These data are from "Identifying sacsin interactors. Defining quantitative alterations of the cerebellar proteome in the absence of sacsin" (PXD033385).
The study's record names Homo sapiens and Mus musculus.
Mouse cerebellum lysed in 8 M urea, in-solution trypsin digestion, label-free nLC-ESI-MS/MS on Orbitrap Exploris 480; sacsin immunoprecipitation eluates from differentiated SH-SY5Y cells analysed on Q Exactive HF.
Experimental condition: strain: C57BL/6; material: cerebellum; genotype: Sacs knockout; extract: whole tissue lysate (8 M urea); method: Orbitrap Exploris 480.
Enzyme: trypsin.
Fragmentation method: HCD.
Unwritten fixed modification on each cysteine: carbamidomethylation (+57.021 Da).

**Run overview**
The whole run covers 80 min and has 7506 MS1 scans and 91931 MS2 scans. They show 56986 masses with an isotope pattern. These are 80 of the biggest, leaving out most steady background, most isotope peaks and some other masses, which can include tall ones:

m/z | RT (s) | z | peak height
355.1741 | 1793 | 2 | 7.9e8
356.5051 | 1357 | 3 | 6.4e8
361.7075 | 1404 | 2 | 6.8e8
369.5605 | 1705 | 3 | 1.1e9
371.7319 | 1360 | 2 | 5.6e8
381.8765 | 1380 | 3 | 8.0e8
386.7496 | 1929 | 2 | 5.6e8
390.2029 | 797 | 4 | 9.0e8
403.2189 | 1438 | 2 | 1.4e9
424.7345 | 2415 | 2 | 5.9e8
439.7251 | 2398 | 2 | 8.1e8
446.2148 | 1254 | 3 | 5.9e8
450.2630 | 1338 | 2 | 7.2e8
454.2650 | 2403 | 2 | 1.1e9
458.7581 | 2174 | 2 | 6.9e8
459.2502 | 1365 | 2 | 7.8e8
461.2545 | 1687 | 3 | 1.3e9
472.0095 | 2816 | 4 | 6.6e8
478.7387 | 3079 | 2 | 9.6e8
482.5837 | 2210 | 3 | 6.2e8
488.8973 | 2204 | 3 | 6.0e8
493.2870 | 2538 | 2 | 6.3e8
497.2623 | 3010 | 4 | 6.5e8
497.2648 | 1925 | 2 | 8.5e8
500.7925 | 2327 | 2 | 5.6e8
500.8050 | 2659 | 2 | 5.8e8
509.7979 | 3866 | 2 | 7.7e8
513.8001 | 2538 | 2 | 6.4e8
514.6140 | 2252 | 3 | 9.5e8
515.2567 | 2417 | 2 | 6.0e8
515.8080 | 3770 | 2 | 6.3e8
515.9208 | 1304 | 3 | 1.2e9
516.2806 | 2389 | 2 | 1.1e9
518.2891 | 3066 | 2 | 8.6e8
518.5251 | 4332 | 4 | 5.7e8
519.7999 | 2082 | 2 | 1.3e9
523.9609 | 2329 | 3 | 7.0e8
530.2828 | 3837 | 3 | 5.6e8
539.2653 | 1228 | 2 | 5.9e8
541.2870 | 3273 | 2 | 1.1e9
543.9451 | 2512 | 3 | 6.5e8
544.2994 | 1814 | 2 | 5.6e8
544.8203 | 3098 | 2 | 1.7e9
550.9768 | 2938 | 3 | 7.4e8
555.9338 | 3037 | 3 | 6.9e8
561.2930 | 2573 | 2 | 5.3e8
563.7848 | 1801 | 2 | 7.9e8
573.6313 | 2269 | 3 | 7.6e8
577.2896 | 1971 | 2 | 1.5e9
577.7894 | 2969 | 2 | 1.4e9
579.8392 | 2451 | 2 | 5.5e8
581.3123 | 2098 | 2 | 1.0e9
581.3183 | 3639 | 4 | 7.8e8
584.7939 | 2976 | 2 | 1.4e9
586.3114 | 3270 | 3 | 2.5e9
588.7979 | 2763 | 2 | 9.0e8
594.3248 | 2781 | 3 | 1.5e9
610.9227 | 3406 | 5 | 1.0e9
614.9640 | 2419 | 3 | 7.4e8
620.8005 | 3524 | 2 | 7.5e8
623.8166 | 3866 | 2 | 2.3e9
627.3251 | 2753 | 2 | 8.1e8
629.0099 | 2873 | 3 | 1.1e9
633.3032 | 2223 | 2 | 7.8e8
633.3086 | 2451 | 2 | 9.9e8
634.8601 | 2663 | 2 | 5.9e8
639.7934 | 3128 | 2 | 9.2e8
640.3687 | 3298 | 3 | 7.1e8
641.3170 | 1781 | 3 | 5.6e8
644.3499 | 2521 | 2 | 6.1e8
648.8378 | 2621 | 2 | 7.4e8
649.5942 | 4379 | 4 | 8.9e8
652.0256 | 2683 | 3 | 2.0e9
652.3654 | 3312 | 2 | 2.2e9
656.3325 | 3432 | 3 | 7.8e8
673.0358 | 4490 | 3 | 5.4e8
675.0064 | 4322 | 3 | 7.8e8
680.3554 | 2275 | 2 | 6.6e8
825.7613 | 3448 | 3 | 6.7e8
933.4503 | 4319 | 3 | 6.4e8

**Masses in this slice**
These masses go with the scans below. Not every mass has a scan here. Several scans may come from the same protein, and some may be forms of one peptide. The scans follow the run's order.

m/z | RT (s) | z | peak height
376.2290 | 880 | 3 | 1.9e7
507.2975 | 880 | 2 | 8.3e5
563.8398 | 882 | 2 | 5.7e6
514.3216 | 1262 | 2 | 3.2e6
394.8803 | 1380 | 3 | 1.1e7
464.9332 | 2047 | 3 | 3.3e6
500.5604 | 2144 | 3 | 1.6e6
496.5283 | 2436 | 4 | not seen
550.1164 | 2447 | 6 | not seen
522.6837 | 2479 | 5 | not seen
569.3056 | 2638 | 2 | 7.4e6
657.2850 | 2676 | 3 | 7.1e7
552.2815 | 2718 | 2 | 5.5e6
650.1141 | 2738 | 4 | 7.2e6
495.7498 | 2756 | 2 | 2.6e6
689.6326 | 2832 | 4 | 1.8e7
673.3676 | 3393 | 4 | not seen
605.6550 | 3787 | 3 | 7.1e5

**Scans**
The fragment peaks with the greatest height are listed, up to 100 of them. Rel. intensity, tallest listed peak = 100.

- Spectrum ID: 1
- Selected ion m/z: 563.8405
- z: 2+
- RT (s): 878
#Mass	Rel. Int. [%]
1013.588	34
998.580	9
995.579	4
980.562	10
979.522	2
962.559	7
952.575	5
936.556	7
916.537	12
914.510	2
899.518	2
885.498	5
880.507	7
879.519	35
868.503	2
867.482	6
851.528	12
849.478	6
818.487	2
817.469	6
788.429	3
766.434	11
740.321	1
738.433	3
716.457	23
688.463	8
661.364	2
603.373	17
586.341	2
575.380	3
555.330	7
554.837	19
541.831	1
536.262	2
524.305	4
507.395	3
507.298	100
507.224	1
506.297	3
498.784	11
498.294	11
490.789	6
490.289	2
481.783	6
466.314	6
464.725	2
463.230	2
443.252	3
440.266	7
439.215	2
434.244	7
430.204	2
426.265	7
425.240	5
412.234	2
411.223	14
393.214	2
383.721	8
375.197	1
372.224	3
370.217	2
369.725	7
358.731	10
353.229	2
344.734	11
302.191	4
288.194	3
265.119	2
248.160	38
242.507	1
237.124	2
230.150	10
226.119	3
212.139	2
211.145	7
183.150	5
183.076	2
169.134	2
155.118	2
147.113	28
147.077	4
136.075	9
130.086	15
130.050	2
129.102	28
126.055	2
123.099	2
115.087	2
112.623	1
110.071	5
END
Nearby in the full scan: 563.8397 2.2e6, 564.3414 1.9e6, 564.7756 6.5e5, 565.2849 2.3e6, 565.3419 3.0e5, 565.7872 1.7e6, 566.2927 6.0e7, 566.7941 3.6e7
Likeliest peptide: IPVRHLYTK
Confidence in the match: very strong, 99%
Source protein: Heterogeneous nuclear ribonucleoprotein U (Hnrnpu, Q8VEK3)
Fragment matches: imm(H) at 110.071 | y1-H2O+ at 129.102 | y1-NH3+ at 130.086 | imm(Y) at 136.075 | y1+ at 147.113 | a2+ at 183.150 | b2+ at 211.145 | y2-H2O+ at 230.150 | YT-CO internal at 237.124 | y2+ at 248.160 | YT internal at 265.119 | b5++ at 302.191 | PVR internal at 353.229 | b6++ at 358.731 | y3-H2O+ at 393.214 | y3+ at 411.223 | b7++ at 440.266 | b4+ at 466.314 | b8-H2O++ at 481.783 | PVRH internal at 490.289 | b8++ at 490.789 | y8-H2O++ at 498.294 | y8-NH3++ at 498.784 | y4-H2O+ at 506.297 | y8++ at 507.298 | y4+ at 524.305 | precursor-H2O++ at 554.837 | precursor-NH3++ at 555.330 | a5+ at 575.380 | b5-NH3+ at 586.341 | b5+ at 603.373 | y5+ at 661.364 | a6+ at 688.463 | b6+ at 716.457 | PVRHLY internal at 766.434 | y6+ at 817.469 | a7+ at 851.528 | b7+ at 879.519 | y7-NH3+ at 899.518 | y7+ at 916.537 | a8+ at 952.575 | b8-H2O+ at 962.559 | b8+ at 980.562 | y8-H2O+ at 995.579 | y8+ at 1013.588

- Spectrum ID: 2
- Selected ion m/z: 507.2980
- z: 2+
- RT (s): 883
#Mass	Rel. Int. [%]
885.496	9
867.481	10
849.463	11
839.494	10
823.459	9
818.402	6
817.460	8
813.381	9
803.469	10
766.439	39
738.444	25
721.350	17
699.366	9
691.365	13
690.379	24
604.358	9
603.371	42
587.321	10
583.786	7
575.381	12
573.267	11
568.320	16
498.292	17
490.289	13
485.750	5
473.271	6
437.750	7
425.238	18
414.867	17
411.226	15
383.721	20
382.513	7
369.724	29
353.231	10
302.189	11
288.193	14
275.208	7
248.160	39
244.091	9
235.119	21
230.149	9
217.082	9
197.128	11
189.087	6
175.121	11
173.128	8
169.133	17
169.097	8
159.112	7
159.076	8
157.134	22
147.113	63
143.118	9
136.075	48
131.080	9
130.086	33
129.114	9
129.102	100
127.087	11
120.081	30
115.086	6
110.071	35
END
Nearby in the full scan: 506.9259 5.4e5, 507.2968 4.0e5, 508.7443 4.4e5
Relative to scan 1, the neutral mass is about 113.09 Da lighter. Recurring here: scan 1's y1+, y2+, y3+ and y6+. Shifted by that mass, divided by the ion's charge: scan 1's b4+ to 353.231 (b3+ here), b5+ to 490.289 (b4+ here), b6+ to 603.371 (b5+ here), b6++ to 302.189 (b5++ here), b7+ to 766.439 (b6+ here).
Likeliest peptide: PVRHLYTK
Confidence in the match: very strong, 99%
Source protein: Heterogeneous nuclear ribonucleoprotein U (Hnrnpu, Q8VEK3)
Fragment matches: imm(H) at 110.071 | y1-H2O+ at 129.102 | imm(R) at 129.114 | y1-NH3+ at 130.086 | imm(Y) at 136.075 | y1+ at 147.113 | a2+ at 169.133 | b2+ at 197.128 | y2-H2O+ at 230.149 | y2+ at 248.160 | b5++ at 302.189 | b3+ at 353.231 | b6++ at 383.721 | y3+ at 411.226 | b7-H2O++ at 425.238 | b4+ at 490.289 | precursor-H2O++ at 498.292 | a5+ at 575.381 | b5+ at 603.371 | a6+ at 738.444 | b6+ at 766.439 | y6+ at 817.460 | b7-H2O+ at 849.463 | b7+ at 867.481

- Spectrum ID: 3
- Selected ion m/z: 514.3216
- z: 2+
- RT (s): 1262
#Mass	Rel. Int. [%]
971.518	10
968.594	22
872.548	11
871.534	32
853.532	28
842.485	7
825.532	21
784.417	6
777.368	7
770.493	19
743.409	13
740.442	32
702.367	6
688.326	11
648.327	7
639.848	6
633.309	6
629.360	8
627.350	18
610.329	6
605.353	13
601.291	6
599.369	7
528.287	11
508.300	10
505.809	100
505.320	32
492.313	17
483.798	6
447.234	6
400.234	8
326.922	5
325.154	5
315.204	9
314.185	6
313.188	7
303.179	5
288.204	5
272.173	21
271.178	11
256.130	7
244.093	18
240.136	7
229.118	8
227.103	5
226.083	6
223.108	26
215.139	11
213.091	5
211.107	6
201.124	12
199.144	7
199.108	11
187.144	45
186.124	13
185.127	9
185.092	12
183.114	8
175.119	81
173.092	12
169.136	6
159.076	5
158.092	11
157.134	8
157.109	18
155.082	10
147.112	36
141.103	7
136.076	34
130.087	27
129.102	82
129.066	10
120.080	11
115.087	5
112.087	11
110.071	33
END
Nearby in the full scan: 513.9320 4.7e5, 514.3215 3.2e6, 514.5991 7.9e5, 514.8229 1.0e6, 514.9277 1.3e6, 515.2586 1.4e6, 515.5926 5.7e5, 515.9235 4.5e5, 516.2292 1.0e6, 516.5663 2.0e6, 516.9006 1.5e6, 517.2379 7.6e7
Likeliest peptide: RTAAQVLIR
Confidence in the match: very strong, 99%
Source protein: aldose reductase (Akr1b10, Q8BIV6)
Fragment matches: imm(R-NH3) at 112.087 | y1-H2O+ at 157.109 | y1-NH3+ at 158.092 | y1+ at 175.119 | b5-NH3++ at 256.130 | y2-NH3+ at 271.178 | y2+ at 288.204 | b6++ at 314.185 | b4+ at 400.234 | precursor-H2O++ at 505.320 | precursor-NH3++ at 505.809 | b5+ at 528.287 | b6-NH3+ at 610.329 | b6+ at 627.350 | b7+ at 740.442 | y7+ at 770.493 | a8+ at 825.532 | b8+ at 853.532 | y8+ at 871.534

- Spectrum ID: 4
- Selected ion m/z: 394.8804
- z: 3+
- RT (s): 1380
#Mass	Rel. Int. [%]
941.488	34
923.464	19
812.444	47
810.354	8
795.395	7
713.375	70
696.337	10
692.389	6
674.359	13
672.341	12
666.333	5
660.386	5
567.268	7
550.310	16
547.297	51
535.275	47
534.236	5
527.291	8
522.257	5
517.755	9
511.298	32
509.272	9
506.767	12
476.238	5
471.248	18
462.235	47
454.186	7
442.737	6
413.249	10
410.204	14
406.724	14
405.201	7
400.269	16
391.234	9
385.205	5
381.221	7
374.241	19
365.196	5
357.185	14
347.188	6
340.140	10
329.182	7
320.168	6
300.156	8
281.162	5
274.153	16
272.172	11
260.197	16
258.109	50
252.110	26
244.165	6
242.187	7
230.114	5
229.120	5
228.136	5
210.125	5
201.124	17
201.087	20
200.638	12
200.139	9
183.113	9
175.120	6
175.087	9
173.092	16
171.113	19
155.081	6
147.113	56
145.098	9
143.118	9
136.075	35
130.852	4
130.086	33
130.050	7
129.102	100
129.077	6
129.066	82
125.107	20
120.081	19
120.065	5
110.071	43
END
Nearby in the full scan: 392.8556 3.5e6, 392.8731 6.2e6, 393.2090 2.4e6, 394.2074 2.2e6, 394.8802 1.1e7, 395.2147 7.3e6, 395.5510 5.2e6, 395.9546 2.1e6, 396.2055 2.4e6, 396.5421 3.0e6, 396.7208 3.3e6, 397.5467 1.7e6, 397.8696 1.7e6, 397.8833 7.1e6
Likeliest peptide: IGAEVYHH(+15.99)LK
Confidence in the match: strong, 85%
Could also be: IGAEVYH(+15.99)HLK [very weak, 5%]
Source protein: Beta-enolase (Eno3, P21550)
Fragment matches, taking the likeliest candidate: imm(H) at 110.071 | GA internal at 129.066 | y1-H2O+ at 129.102 | y1-NH3+ at 130.086 | imm(Y) at 136.075 | a2+ at 143.118 | y1+ at 147.113 | b2+ at 171.113 | AE-CO internal at 173.092 | AE internal at 201.087 | EV-CO internal at 201.124 | EV internal at 229.120 | y2-H2O+ at 242.187 | GAE internal at 258.109 | y2+ at 260.197 | AEV internal at 300.156 | y5++ at 357.185 | y6++ at 406.724 | y3+ at 413.249 | YHH(+15.99) internal at 454.186 | y7-H2O++ at 462.235 | y7++ at 471.248 | y8++ at 506.767 | y9++ at 535.275 | y4+ at 550.310 | YHH(+15.99)L internal at 567.268 | y5-NH3+ at 696.337 | y5+ at 713.375 | y6+ at 812.444 | y7-H2O+ at 923.464 | y7+ at 941.488

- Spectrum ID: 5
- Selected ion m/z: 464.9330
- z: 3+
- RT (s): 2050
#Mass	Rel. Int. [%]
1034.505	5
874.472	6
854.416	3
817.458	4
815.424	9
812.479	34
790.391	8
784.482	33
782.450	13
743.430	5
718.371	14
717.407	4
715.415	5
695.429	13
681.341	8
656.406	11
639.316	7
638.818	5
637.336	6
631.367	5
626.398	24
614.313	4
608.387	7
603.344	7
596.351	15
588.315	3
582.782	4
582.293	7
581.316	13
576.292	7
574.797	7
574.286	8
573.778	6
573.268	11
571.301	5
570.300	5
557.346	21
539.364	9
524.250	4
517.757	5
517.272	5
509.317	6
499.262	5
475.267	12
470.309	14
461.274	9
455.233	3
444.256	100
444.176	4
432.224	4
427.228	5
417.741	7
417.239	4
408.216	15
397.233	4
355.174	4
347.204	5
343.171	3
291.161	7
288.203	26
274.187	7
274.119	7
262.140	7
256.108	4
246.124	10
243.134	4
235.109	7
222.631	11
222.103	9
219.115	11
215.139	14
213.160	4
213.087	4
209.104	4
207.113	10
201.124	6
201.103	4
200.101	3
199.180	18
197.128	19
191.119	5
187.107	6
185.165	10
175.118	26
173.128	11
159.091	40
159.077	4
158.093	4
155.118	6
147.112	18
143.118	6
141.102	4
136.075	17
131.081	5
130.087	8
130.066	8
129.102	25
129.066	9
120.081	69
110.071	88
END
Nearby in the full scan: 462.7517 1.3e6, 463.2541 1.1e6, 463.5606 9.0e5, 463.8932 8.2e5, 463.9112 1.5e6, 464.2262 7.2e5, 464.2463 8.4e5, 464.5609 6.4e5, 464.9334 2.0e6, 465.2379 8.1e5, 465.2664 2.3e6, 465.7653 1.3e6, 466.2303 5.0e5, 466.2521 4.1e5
Likeliest peptide: RVGILSWHPTAR
Confidence in the match: very strong, 99%
Source protein: Coronin-6 (Coro6, Q920M5)
Fragment matches: imm(H) at 110.071 | b2-NH3++ at 120.081 | y1-NH3+ at 158.093 | imm(W) at 159.091 | y1+ at 175.118 | y4++ at 222.631 | y5++ at 291.161 | y3+ at 347.204 | y4-NH3+ at 427.228 | y4+ at 444.256 | b8++ at 475.267 | b5+ at 539.364 | y5+ at 581.316 | b6-H2O+ at 608.387 | b6+ at 626.398 | a7+ at 784.482 | b7+ at 812.479 | y7+ at 854.416

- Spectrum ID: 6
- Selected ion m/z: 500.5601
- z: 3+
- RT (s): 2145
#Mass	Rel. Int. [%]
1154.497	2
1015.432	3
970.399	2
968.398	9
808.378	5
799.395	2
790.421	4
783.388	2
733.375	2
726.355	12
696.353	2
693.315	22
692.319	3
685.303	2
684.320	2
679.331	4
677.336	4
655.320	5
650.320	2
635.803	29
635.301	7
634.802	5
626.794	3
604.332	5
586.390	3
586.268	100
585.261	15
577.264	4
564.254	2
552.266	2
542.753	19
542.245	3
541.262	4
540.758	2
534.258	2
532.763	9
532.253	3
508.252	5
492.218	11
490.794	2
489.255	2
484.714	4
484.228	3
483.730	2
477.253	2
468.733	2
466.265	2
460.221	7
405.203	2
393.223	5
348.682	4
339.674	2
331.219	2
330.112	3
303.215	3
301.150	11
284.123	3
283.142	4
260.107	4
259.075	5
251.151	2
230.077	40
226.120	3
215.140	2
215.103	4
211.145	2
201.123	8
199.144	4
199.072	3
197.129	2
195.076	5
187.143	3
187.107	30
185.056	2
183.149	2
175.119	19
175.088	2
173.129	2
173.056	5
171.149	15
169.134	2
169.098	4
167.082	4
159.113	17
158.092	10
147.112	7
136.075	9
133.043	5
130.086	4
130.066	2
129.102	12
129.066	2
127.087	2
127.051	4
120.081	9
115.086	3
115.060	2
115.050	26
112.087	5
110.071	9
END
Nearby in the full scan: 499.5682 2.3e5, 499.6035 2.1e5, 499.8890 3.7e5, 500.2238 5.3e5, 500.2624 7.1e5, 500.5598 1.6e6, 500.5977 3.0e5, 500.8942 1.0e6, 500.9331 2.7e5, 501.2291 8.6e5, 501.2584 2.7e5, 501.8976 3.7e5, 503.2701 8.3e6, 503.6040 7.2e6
Likeliest peptide: GGDVSVCEW(+15.99)YRR
Confidence in the match: moderate, 75%
Source protein: Cytochrome c oxidase subunit 6B1 (Cox6b1, P56391), if the peptide is right
Fragment matches: imm(R-NH3) at 112.087 | b2+ at 115.050 | imm(C(cam)) at 133.043 | imm(Y) at 136.075 | y1-NH3+ at 158.092 | VS-CO internal at 159.113 | VS-H2O internal at 169.098 | GD internal at 173.056 | y1+ at 175.119 | VS internal at 187.107 | DV internal at 215.103 | b3+ at 230.077 | VC internal at 260.107 | y2+ at 331.219 | y4++ at 348.682 | y3-NH3+ at 477.253 | y7++ at 542.753 | y8-H2O++ at 577.264 | y8++ at 586.268 | y9-H2O++ at 626.794 | y9++ at 635.803 | y4-NH3+ at 679.331 | y10++ at 693.315 | y4+ at 696.353 | y5-NH3+ at 808.378 | y6-NH3+ at 968.398 | y8-NH3+ at 1154.497

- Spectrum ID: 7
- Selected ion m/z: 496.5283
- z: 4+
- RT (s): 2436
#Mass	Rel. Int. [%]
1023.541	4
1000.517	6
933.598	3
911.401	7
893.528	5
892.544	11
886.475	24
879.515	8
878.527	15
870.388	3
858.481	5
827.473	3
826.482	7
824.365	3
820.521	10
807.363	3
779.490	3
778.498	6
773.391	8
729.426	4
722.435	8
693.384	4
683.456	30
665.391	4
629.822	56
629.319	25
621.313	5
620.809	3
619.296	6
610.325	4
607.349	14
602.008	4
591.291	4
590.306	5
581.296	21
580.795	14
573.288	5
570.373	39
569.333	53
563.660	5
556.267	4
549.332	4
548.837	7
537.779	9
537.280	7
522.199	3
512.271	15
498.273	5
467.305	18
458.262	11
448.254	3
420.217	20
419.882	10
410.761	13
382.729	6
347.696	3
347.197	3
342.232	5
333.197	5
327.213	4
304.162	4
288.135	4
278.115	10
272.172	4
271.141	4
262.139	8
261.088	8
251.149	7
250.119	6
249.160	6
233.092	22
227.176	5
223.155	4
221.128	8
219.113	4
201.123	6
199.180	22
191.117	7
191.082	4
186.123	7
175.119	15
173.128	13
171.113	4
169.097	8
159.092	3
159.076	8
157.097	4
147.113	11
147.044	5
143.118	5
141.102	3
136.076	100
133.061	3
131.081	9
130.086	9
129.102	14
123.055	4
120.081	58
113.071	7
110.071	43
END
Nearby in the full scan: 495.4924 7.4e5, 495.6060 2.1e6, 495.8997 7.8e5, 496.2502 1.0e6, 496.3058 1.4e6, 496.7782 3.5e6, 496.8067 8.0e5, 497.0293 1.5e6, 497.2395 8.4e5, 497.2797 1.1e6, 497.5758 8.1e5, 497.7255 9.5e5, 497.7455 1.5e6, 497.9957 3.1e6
Likeliest peptide: YNPRDQLYLHIGLKPR
Confidence in the match: very strong, 99%
Source protein: Neuroligin-3 (Nlgn3, Q8BYM5)
Fragment matches: imm(H) at 110.071 | imm(Y) at 136.076 | y1+ at 175.119 | a2+ at 250.119 | b2-NH3+ at 261.088 | y2+ at 272.172 | b2+ at 278.115 | y6++ at 342.232 | y7++ at 410.761 | y8++ at 467.305 | y9++ at 548.837 | y14+++ at 569.333 | y5+ at 570.373 | b9-H2O++ at 573.288 | y15+++ at 607.349 | y6+ at 683.456 | PRDQLY internal at 773.391 | y7+ at 820.521 | y8+ at 933.598

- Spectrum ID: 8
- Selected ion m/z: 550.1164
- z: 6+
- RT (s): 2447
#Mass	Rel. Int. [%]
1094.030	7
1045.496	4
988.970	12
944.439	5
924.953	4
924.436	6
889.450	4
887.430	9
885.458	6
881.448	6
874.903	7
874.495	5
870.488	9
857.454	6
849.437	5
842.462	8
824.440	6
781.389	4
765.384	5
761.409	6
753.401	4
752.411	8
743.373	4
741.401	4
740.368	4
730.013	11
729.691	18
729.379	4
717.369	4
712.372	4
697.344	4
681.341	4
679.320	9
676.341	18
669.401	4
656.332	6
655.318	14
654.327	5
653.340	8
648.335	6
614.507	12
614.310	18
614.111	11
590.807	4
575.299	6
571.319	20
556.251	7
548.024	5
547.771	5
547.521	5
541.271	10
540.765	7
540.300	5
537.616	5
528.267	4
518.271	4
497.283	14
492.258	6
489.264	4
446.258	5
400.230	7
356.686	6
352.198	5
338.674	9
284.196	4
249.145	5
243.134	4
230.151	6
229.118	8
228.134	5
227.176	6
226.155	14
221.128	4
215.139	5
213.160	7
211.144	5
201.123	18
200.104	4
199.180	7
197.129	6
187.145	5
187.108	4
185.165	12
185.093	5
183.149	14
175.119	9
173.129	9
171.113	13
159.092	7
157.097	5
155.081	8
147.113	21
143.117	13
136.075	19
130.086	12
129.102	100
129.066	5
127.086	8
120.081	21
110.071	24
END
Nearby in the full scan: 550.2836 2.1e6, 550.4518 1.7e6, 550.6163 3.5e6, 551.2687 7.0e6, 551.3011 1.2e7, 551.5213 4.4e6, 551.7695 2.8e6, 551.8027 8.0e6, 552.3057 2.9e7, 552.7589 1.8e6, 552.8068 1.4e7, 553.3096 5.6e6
Likeliest peptide: TKPSSHFVPKPIEVCMYREPSLHEIGEK
Confidence in the match: strong, 90%
Source protein: Fibroblast growth factor 12 (Fgf12, P61329)
Fragment matches: imm(H) at 110.071 | imm(F) at 120.081 | y1-H2O+ at 129.102 | y1-NH3+ at 130.086 | imm(Y) at 136.075 | y1+ at 147.113 | b2+ at 230.151 | y6++ at 356.686 | y4+ at 446.258 | PSSHF internal at 556.251 | y5+ at 575.299 | PSSHFV internal at 655.318 | y17+++ at 697.344 | y6+ at 712.372 | y12++ at 729.379 | y18+++ at 729.691 | y14++ at 874.903 | y15++ at 924.436 | y16++ at 988.970 | y17++ at 1045.496 | y18++ at 1094.030

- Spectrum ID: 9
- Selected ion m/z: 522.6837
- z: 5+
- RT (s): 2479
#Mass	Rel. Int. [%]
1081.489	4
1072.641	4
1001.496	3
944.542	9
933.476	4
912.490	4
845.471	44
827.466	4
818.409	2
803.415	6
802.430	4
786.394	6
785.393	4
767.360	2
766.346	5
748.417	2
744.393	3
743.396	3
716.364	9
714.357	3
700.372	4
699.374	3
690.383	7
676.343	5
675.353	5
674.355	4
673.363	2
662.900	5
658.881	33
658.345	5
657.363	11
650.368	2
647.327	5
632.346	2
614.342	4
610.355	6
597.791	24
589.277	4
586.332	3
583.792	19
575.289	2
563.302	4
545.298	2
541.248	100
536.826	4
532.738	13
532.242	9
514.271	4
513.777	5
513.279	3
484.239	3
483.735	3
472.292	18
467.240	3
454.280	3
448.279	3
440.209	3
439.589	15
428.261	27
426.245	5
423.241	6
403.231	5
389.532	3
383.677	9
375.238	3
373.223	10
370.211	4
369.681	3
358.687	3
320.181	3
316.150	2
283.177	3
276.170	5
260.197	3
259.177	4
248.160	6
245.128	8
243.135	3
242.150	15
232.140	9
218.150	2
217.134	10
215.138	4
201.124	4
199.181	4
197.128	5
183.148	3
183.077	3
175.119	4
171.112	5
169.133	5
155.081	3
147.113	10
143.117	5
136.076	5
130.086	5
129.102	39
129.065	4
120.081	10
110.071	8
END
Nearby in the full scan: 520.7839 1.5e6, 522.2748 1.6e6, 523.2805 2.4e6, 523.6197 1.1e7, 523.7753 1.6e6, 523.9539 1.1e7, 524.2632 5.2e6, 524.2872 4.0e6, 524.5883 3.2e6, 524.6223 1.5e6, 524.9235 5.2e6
Likeliest peptide: none found

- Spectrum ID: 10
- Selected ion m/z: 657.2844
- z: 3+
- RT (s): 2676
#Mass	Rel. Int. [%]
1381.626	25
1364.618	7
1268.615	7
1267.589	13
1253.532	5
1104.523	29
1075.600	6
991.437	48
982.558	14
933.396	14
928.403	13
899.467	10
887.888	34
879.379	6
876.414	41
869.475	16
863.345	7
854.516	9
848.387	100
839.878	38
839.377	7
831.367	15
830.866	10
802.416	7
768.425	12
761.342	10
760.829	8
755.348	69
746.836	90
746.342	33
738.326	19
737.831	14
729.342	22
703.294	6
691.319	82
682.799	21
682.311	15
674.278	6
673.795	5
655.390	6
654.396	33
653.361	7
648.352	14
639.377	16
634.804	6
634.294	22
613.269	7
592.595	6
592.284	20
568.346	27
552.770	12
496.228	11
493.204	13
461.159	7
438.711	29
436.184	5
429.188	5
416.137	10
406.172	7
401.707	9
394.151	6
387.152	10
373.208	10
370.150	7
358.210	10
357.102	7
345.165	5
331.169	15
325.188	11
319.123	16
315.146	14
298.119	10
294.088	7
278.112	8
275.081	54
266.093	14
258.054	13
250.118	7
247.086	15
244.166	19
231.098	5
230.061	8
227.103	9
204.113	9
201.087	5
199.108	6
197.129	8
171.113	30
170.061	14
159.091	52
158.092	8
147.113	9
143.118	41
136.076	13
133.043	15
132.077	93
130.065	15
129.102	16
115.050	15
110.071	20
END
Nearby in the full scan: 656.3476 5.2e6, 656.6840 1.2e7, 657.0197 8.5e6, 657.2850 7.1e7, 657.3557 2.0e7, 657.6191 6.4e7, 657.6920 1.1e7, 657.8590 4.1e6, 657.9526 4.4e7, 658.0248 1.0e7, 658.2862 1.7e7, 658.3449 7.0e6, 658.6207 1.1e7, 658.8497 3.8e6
Likeliest peptide: NCWQNYLDFHRCEK
Confidence in the match: very strong, 99%
Source protein: Cytochrome c oxidase subunit 6B1 (Cox6b1, P56391)
Fragment matches: imm(H) at 110.071 | y1-H2O+ at 129.102 | imm(C(cam)) at 133.043 | imm(Y) at 136.076 | y1+ at 147.113 | imm(W) at 159.091 | a2+ at 247.086 | NY-CO internal at 250.118 | b2-NH3+ at 258.054 | b2+ at 275.081 | NY internal at 278.112 | WQ internal at 315.146 | QNY internal at 406.172 | WQN internal at 429.188 | y3+ at 436.184 | y6++ at 438.711 | b3+ at 461.159 | y7++ at 496.228 | y8++ at 552.770 | y4+ at 592.284 | y9++ at 634.294 | y10-H2O++ at 682.311 | y10-NH3++ at 682.799 | y10++ at 691.319 | y5+ at 729.342 | y11-H2O++ at 746.342 | y11-NH3++ at 746.836 | y11++ at 755.348 | y12-H2O++ at 839.377 | y12-NH3++ at 839.878 | y12++ at 848.387 | y6+ at 876.414 | y13++ at 928.403 | y7+ at 991.437 | y8+ at 1104.523 | y9+ at 1267.589 | y10-NH3+ at 1364.618 | y10+ at 1381.626

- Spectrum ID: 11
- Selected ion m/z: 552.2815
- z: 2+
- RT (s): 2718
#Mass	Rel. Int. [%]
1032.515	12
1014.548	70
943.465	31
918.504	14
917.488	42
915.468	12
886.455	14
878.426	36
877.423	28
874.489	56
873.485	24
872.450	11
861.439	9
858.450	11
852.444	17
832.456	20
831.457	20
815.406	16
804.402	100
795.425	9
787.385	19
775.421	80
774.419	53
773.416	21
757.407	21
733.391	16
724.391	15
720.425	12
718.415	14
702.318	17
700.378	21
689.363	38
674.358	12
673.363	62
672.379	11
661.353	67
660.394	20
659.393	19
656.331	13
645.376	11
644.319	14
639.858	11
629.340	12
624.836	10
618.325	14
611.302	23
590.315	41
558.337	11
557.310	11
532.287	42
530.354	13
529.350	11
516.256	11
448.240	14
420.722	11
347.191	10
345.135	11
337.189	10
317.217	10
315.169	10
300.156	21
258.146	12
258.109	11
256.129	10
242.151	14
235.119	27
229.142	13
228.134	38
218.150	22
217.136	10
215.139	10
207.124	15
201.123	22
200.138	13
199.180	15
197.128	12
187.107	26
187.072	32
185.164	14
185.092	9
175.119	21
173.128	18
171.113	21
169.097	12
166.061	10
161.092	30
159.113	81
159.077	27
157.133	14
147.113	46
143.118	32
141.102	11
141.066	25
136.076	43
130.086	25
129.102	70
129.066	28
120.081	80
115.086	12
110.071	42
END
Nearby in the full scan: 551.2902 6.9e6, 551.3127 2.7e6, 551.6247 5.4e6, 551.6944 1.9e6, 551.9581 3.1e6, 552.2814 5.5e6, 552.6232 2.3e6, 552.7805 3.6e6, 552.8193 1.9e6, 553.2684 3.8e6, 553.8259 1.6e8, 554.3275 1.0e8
Likeliest peptide: ADLMDRLQAA
Confidence in the match: very strong, 99%
Source protein: Heterogeneous nuclear ribonucleoprotein U (Hnrnpu, Q8VEK3)
Fragment matches: a2+ at 159.077 | y2+ at 161.092 | b2+ at 187.072 | b3+ at 300.156 | y6++ at 337.189 | y5+ at 558.337 | y6-NH3+ at 656.331 | y6+ at 673.363 | b6+ at 702.318 | y7+ at 804.402 | b7+ at 815.406 | a8+ at 915.468 | y8+ at 917.488 | b8+ at 943.465 | y9+ at 1032.515

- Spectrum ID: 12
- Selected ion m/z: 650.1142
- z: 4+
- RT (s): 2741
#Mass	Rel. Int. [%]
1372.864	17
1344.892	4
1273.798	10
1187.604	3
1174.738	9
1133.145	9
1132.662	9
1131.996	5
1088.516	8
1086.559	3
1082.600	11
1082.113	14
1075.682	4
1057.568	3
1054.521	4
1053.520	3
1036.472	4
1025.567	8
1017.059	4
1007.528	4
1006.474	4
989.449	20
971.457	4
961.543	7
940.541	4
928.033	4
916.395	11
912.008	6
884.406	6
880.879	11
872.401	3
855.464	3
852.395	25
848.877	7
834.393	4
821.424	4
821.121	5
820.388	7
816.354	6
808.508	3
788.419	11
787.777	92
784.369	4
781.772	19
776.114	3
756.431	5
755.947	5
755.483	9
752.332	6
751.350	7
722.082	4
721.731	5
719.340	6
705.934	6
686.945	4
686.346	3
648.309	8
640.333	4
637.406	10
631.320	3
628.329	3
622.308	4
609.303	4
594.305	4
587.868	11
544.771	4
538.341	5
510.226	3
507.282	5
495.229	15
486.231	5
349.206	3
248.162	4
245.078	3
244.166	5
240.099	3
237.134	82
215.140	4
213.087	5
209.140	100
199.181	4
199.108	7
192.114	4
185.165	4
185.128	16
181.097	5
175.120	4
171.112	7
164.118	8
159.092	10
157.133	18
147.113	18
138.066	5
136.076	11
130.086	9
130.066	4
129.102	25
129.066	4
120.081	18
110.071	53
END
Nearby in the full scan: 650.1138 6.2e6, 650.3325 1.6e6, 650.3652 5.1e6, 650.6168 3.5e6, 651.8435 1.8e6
Likeliest peptide: HVPTLQVLRPGLVVVHTEDGTTTK
Confidence in the match: very strong, 99%
Source protein: ATP synthase F(1) complex subunit delta, mitochondrial (Atp5f1d, Q9D3D9)
Fragment matches: imm(H) at 110.071 | y1-H2O+ at 129.102 | y1-NH3+ at 130.086 | y1+ at 147.113 | GL internal at 171.112 | PT-H2O internal at 181.097 | PT internal at 199.108 | a2+ at 209.140 | TL internal at 215.140 | b2+ at 237.134 | ED internal at 245.078 | y2+ at 248.162 | y3+ at 349.206 | y9-H2O++ at 486.231 | y9++ at 495.229 | y5+ at 507.282 | y10++ at 544.771 | y11++ at 594.305 | y6+ at 622.308 | b13++ at 705.934 | y20+++ at 721.731 | y7+ at 751.350 | y22+++ at 787.777 | y8-H2O+ at 834.393 | y8+ at 852.395 | y16++ at 855.464 | y17++ at 912.008 | y18++ at 961.543 | y9-H2O+ at 971.457 | y9+ at 989.449 | y19-NH3++ at 1017.059 | y19++ at 1025.567 | y20++ at 1082.113 | y10+ at 1088.516 | y11+ at 1187.604

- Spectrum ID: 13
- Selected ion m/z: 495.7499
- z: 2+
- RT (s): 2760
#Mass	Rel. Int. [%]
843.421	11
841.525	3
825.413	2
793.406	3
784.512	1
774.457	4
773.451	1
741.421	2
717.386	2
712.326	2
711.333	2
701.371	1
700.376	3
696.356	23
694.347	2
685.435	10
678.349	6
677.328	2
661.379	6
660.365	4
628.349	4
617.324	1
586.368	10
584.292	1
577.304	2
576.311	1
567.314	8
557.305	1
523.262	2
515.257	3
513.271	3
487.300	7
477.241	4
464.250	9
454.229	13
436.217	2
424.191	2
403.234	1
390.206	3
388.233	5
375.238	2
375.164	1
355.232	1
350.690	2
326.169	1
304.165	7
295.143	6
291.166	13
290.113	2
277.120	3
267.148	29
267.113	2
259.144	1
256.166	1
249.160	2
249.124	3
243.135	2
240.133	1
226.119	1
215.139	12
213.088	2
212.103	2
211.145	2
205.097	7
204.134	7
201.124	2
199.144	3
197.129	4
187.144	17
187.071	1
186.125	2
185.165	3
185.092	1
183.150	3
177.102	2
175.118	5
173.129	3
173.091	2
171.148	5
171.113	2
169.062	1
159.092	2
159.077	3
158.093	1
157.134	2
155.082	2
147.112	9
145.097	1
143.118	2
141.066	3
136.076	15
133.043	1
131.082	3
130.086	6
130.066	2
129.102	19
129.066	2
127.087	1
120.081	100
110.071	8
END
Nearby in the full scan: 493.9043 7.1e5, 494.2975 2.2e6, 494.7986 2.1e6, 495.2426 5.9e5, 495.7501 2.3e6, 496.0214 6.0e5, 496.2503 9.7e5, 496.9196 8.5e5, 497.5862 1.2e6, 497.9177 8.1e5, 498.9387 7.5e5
Likeliest peptide: FFEIYSGK
Confidence in the match: very strong, 99%
Source protein: Kinesin-like protein KIF2A (Kif2a, P28740)
Fragment matches: imm(F) at 120.081 | y1-H2O+ at 129.102 | y1-NH3+ at 130.086 | imm(Y) at 136.076 | y1+ at 147.112 | y2-H2O+ at 186.125 | y2+ at 204.134 | EI-CO internal at 215.139 | EI internal at 243.135 | FE-CO internal at 249.124 | a2+ at 267.148 | FE internal at 277.120 | y3+ at 291.166 | b2+ at 295.143 | y4-H2O+ at 436.217 | y4+ at 454.229 | y5+ at 567.314 | y6-H2O+ at 678.349 | y6+ at 696.356 | y7-H2O+ at 825.413 | y7+ at 843.421

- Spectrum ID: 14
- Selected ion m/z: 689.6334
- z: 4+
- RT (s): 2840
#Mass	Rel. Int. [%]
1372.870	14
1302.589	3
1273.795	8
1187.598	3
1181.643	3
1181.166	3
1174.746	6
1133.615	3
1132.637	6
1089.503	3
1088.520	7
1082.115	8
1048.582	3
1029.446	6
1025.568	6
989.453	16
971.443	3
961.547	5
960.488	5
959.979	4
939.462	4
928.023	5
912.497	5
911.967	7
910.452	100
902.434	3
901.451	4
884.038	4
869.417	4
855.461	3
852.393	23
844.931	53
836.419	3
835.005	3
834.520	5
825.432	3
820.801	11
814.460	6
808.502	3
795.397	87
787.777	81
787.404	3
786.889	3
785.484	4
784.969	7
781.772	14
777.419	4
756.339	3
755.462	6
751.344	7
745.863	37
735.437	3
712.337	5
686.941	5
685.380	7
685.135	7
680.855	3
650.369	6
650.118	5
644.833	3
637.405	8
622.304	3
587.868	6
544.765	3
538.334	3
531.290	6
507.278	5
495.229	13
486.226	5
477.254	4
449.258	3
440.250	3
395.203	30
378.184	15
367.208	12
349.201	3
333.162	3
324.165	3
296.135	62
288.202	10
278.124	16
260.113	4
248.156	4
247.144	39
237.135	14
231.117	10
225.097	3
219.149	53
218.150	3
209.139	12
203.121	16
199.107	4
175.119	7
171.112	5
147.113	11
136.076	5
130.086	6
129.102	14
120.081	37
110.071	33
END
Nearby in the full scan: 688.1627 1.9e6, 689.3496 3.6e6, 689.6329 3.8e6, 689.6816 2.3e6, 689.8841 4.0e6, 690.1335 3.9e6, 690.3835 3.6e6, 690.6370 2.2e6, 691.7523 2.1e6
Relative to scan 12, this peptide measures about 158.08 Da heavier. Shared peaks include scan 12's y10+, y10++, y11+, y16++, y18++, y19++, y20++ and y22+++. Shifted by that mass, divided by the ion's charge: scan 12's b2+ to 395.203 (b4+ here), b13++ to 784.969 (b15++ here).
Likeliest peptide: ASHVPTLQVLRPGLVVVHTEDGTTTK
Confidence in the match: very strong, 99%
Source protein: ATP synthase F(1) complex subunit delta, mitochondrial (Atp5f1d, Q9D3D9)
Fragment matches: imm(H) at 110.071 | y1-H2O+ at 129.102 | y1-NH3+ at 130.086 | y1+ at 147.113 | y2+ at 248.156 | b3-H2O+ at 278.124 | b3+ at 296.135 | SHV internal at 324.165 | a4+ at 367.208 | b4+ at 395.203 | PTLQ internal at 440.250 | y9-H2O++ at 486.226 | y9++ at 495.229 | y5+ at 507.278 | y10++ at 544.765 | y6+ at 622.304 | y24++++ at 650.118 | y24++++ 13C at 650.369 | precursor-H2O++++ at 685.135 | precursor-NH3++++ at 685.380 | b14++ at 735.437 | y7+ at 751.344 | y15++ at 777.419 | b15++ at 784.969 | y22+++ at 787.777 | y23+++ at 820.801 | y8+ at 852.393 | y16++ at 855.461 | b17++ at 884.038 | y18++ at 961.547 | y9-H2O+ at 971.443 | y9+ at 989.453 | y19++ at 1025.568 | y20++ at 1082.115 | y10+ at 1088.520 | y21++ at 1132.637 | y22++ at 1181.166 | y11+ at 1187.598

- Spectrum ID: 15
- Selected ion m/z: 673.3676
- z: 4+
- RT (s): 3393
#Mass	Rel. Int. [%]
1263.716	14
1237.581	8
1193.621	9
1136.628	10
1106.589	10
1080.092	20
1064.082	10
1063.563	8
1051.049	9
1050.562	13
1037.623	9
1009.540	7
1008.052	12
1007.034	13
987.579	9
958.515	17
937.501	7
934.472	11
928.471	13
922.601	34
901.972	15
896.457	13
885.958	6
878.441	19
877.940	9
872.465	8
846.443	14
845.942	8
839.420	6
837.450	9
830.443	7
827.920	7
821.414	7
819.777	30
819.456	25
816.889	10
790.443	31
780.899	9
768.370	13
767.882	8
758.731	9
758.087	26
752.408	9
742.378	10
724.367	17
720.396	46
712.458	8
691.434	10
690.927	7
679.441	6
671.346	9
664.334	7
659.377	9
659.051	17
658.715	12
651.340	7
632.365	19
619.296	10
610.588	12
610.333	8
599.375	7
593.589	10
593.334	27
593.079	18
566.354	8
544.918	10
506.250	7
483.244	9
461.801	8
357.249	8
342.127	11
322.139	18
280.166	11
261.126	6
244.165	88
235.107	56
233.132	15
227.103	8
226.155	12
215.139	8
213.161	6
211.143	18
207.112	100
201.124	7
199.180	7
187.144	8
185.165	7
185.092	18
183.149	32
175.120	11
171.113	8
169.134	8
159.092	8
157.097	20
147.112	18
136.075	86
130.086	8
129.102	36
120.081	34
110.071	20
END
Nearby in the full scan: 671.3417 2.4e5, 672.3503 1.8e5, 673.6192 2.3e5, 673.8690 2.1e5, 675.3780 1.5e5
Likeliest peptide: AYSPLGSPDRPSAKPEDPLLLEIPK
Confidence in the match: very strong, 99%
Source protein: aldose reductase (Akr1b10, Q8BIV6)
Fragment matches: y1-H2O+ at 129.102 | y1-NH3+ at 130.086 | imm(Y) at 136.075 | y1+ at 147.112 | SP-CO internal at 157.097 | LG internal at 171.113 | PL-CO internal at 183.149 | SP internal at 185.092 | a2+ at 207.112 | PL internal at 211.143 | y2-H2O+ at 226.155 | PE internal at 227.103 | b2+ at 235.107 | y2+ at 244.165 | b3+ at 322.139 | PED internal at 342.127 | y3+ at 357.249 | y8++ at 461.801 | PLLLE internal at 566.354 | y22++++ at 593.079 | y22++++ 13C at 593.334 | y22++++ 13C2 at 593.589 | y5+ at 599.375 | y11++ at 632.365 | PLLLEI internal at 679.441 | y6+ at 712.458 | y20+++ at 720.396 | y21+++ at 758.087 | y22+++ at 790.443 | y23+++ at 819.456 | y8+ at 922.601 | y18++ at 1008.052 | y9+ at 1037.623 | y20++ at 1080.092 | y21++ at 1136.628 | y11+ at 1263.716

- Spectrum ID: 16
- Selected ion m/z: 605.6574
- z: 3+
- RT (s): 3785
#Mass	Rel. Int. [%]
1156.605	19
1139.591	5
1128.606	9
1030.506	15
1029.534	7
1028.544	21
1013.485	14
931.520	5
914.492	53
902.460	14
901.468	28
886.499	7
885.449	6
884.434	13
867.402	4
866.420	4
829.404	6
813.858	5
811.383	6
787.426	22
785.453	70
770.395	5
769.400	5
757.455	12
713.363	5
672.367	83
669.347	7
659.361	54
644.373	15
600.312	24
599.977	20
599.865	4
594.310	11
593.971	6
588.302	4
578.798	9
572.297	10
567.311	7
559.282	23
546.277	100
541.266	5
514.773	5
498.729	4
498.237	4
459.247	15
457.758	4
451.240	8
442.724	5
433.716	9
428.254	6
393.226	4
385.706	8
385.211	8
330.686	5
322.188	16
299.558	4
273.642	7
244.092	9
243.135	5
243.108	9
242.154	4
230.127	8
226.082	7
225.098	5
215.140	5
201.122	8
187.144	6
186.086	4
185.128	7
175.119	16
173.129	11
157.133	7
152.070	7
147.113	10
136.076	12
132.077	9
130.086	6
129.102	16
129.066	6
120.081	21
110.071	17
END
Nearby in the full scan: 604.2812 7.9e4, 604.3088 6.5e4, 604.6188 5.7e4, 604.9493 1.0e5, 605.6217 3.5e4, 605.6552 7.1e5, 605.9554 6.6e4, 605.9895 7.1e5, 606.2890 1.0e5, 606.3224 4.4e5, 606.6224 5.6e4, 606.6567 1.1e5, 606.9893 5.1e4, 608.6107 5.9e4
Likeliest peptide: DRLSSLLENQISHFR
Confidence in the match: very strong, 99%
Source protein: Calcium-dependent secretion activator 2 (Cadps2, Q8BYR5)
Fragment matches: imm(H) at 110.071 | imm(F) at 120.081 | LS-CO internal at 173.129 | y1+ at 175.119 | LS internal at 201.122 | LE-CO internal at 215.140 | SH internal at 225.098 | EN-H2O internal at 226.082 | y3++ at 230.127 | NQ internal at 243.108 | LE internal at 243.135 | EN internal at 244.092 | y4++ at 273.642 | y2+ at 322.188 | y6-H2O++ at 385.211 | y6-NH3++ at 385.706 | b7++ at 393.226 | y7-NH3++ at 442.724 | y7++ at 451.240 | b8++ at 457.758 | y3+ at 459.247 | b9++ at 514.773 | b5-H2O+ at 541.266 | y4+ at 546.277 | b5+ at 559.282 | y14+++ at 567.311 | y9++ at 572.297 | b10++ at 578.798 | precursor-NH3+++ at 599.977 | precursor-NH3+++ 13C at 600.312 | a6+ at 644.373 | y5+ at 659.361 | b6+ at 672.367 | a7+ at 757.455 | y6-H2O+ at 769.400 | y6-NH3+ at 770.395 | b7+ at 785.453 | y6+ at 787.426 | y7-NH3+ at 884.434 | a8+ at 886.499 | y7+ at 901.468 | b8+ at 914.492 | y8-NH3+ at 1013.485 | b9+ at 1028.544 | y8+ at 1030.506 | a10+ at 1128.606 | b10+ at 1156.605

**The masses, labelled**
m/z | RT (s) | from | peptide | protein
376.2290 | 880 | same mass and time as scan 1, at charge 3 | IPVRHLYTK | Hnrnpu
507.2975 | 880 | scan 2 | PVRHLYTK | Hnrnpu
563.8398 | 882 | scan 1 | IPVRHLYTK | Hnrnpu
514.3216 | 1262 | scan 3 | RTAAQVLIR | Akr1b10
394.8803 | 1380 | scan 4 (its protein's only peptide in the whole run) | IGAEVYHH(+15.99)LK (site uncertain) | Eno3 (rests on one peptide)
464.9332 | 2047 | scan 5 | RVGILSWHPTAR | Coro6
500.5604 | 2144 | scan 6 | GGDVSVCEW(+15.99)YRR (uncertain) | Cox6b1, if the peptide is right
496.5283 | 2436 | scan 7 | YNPRDQLYLHIGLKPR | Nlgn3
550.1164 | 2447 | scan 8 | TKPSSHFVPKPIEVCMYREPSLHEIGEK | Fgf12
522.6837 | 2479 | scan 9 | unlabelled | -
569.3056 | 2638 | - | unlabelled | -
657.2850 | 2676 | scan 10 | NCWQNYLDFHRCEK | Cox6b1
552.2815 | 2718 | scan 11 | ADLMDRLQAA | Hnrnpu
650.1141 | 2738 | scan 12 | HVPTLQVLRPGLVVVHTEDGTTTK | Atp5f1d
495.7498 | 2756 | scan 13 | FFEIYSGK | Kif2a
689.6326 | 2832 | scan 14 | ASHVPTLQVLRPGLVVVHTEDGTTTK | Atp5f1d
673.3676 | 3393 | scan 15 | AYSPLGSPDRPSAKPEDPLLLEIPK | Akr1b10
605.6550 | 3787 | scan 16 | DRLSSLLENQISHFR | Cadps2

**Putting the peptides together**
- Scans 1, 2 and 11: 3 peptides of Heterogeneous nuclear ribonucleoprotein U (Hnrnpu, Q8VEK3). These scans cover residues 32-41 and 320-328 of its 800 residues.
- Scans 3 and 15: 2 peptides of aldose reductase (Akr1b10, Q8BIV6). These scans cover residues 209-233 and 243-251 of its 316 residues.
- Scans 12 and 14: 2 peptides of ATP synthase F(1) complex subunit delta, mitochondrial (Atp5f1d, Q9D3D9). These scans cover residues 71-96 of its 168 residues.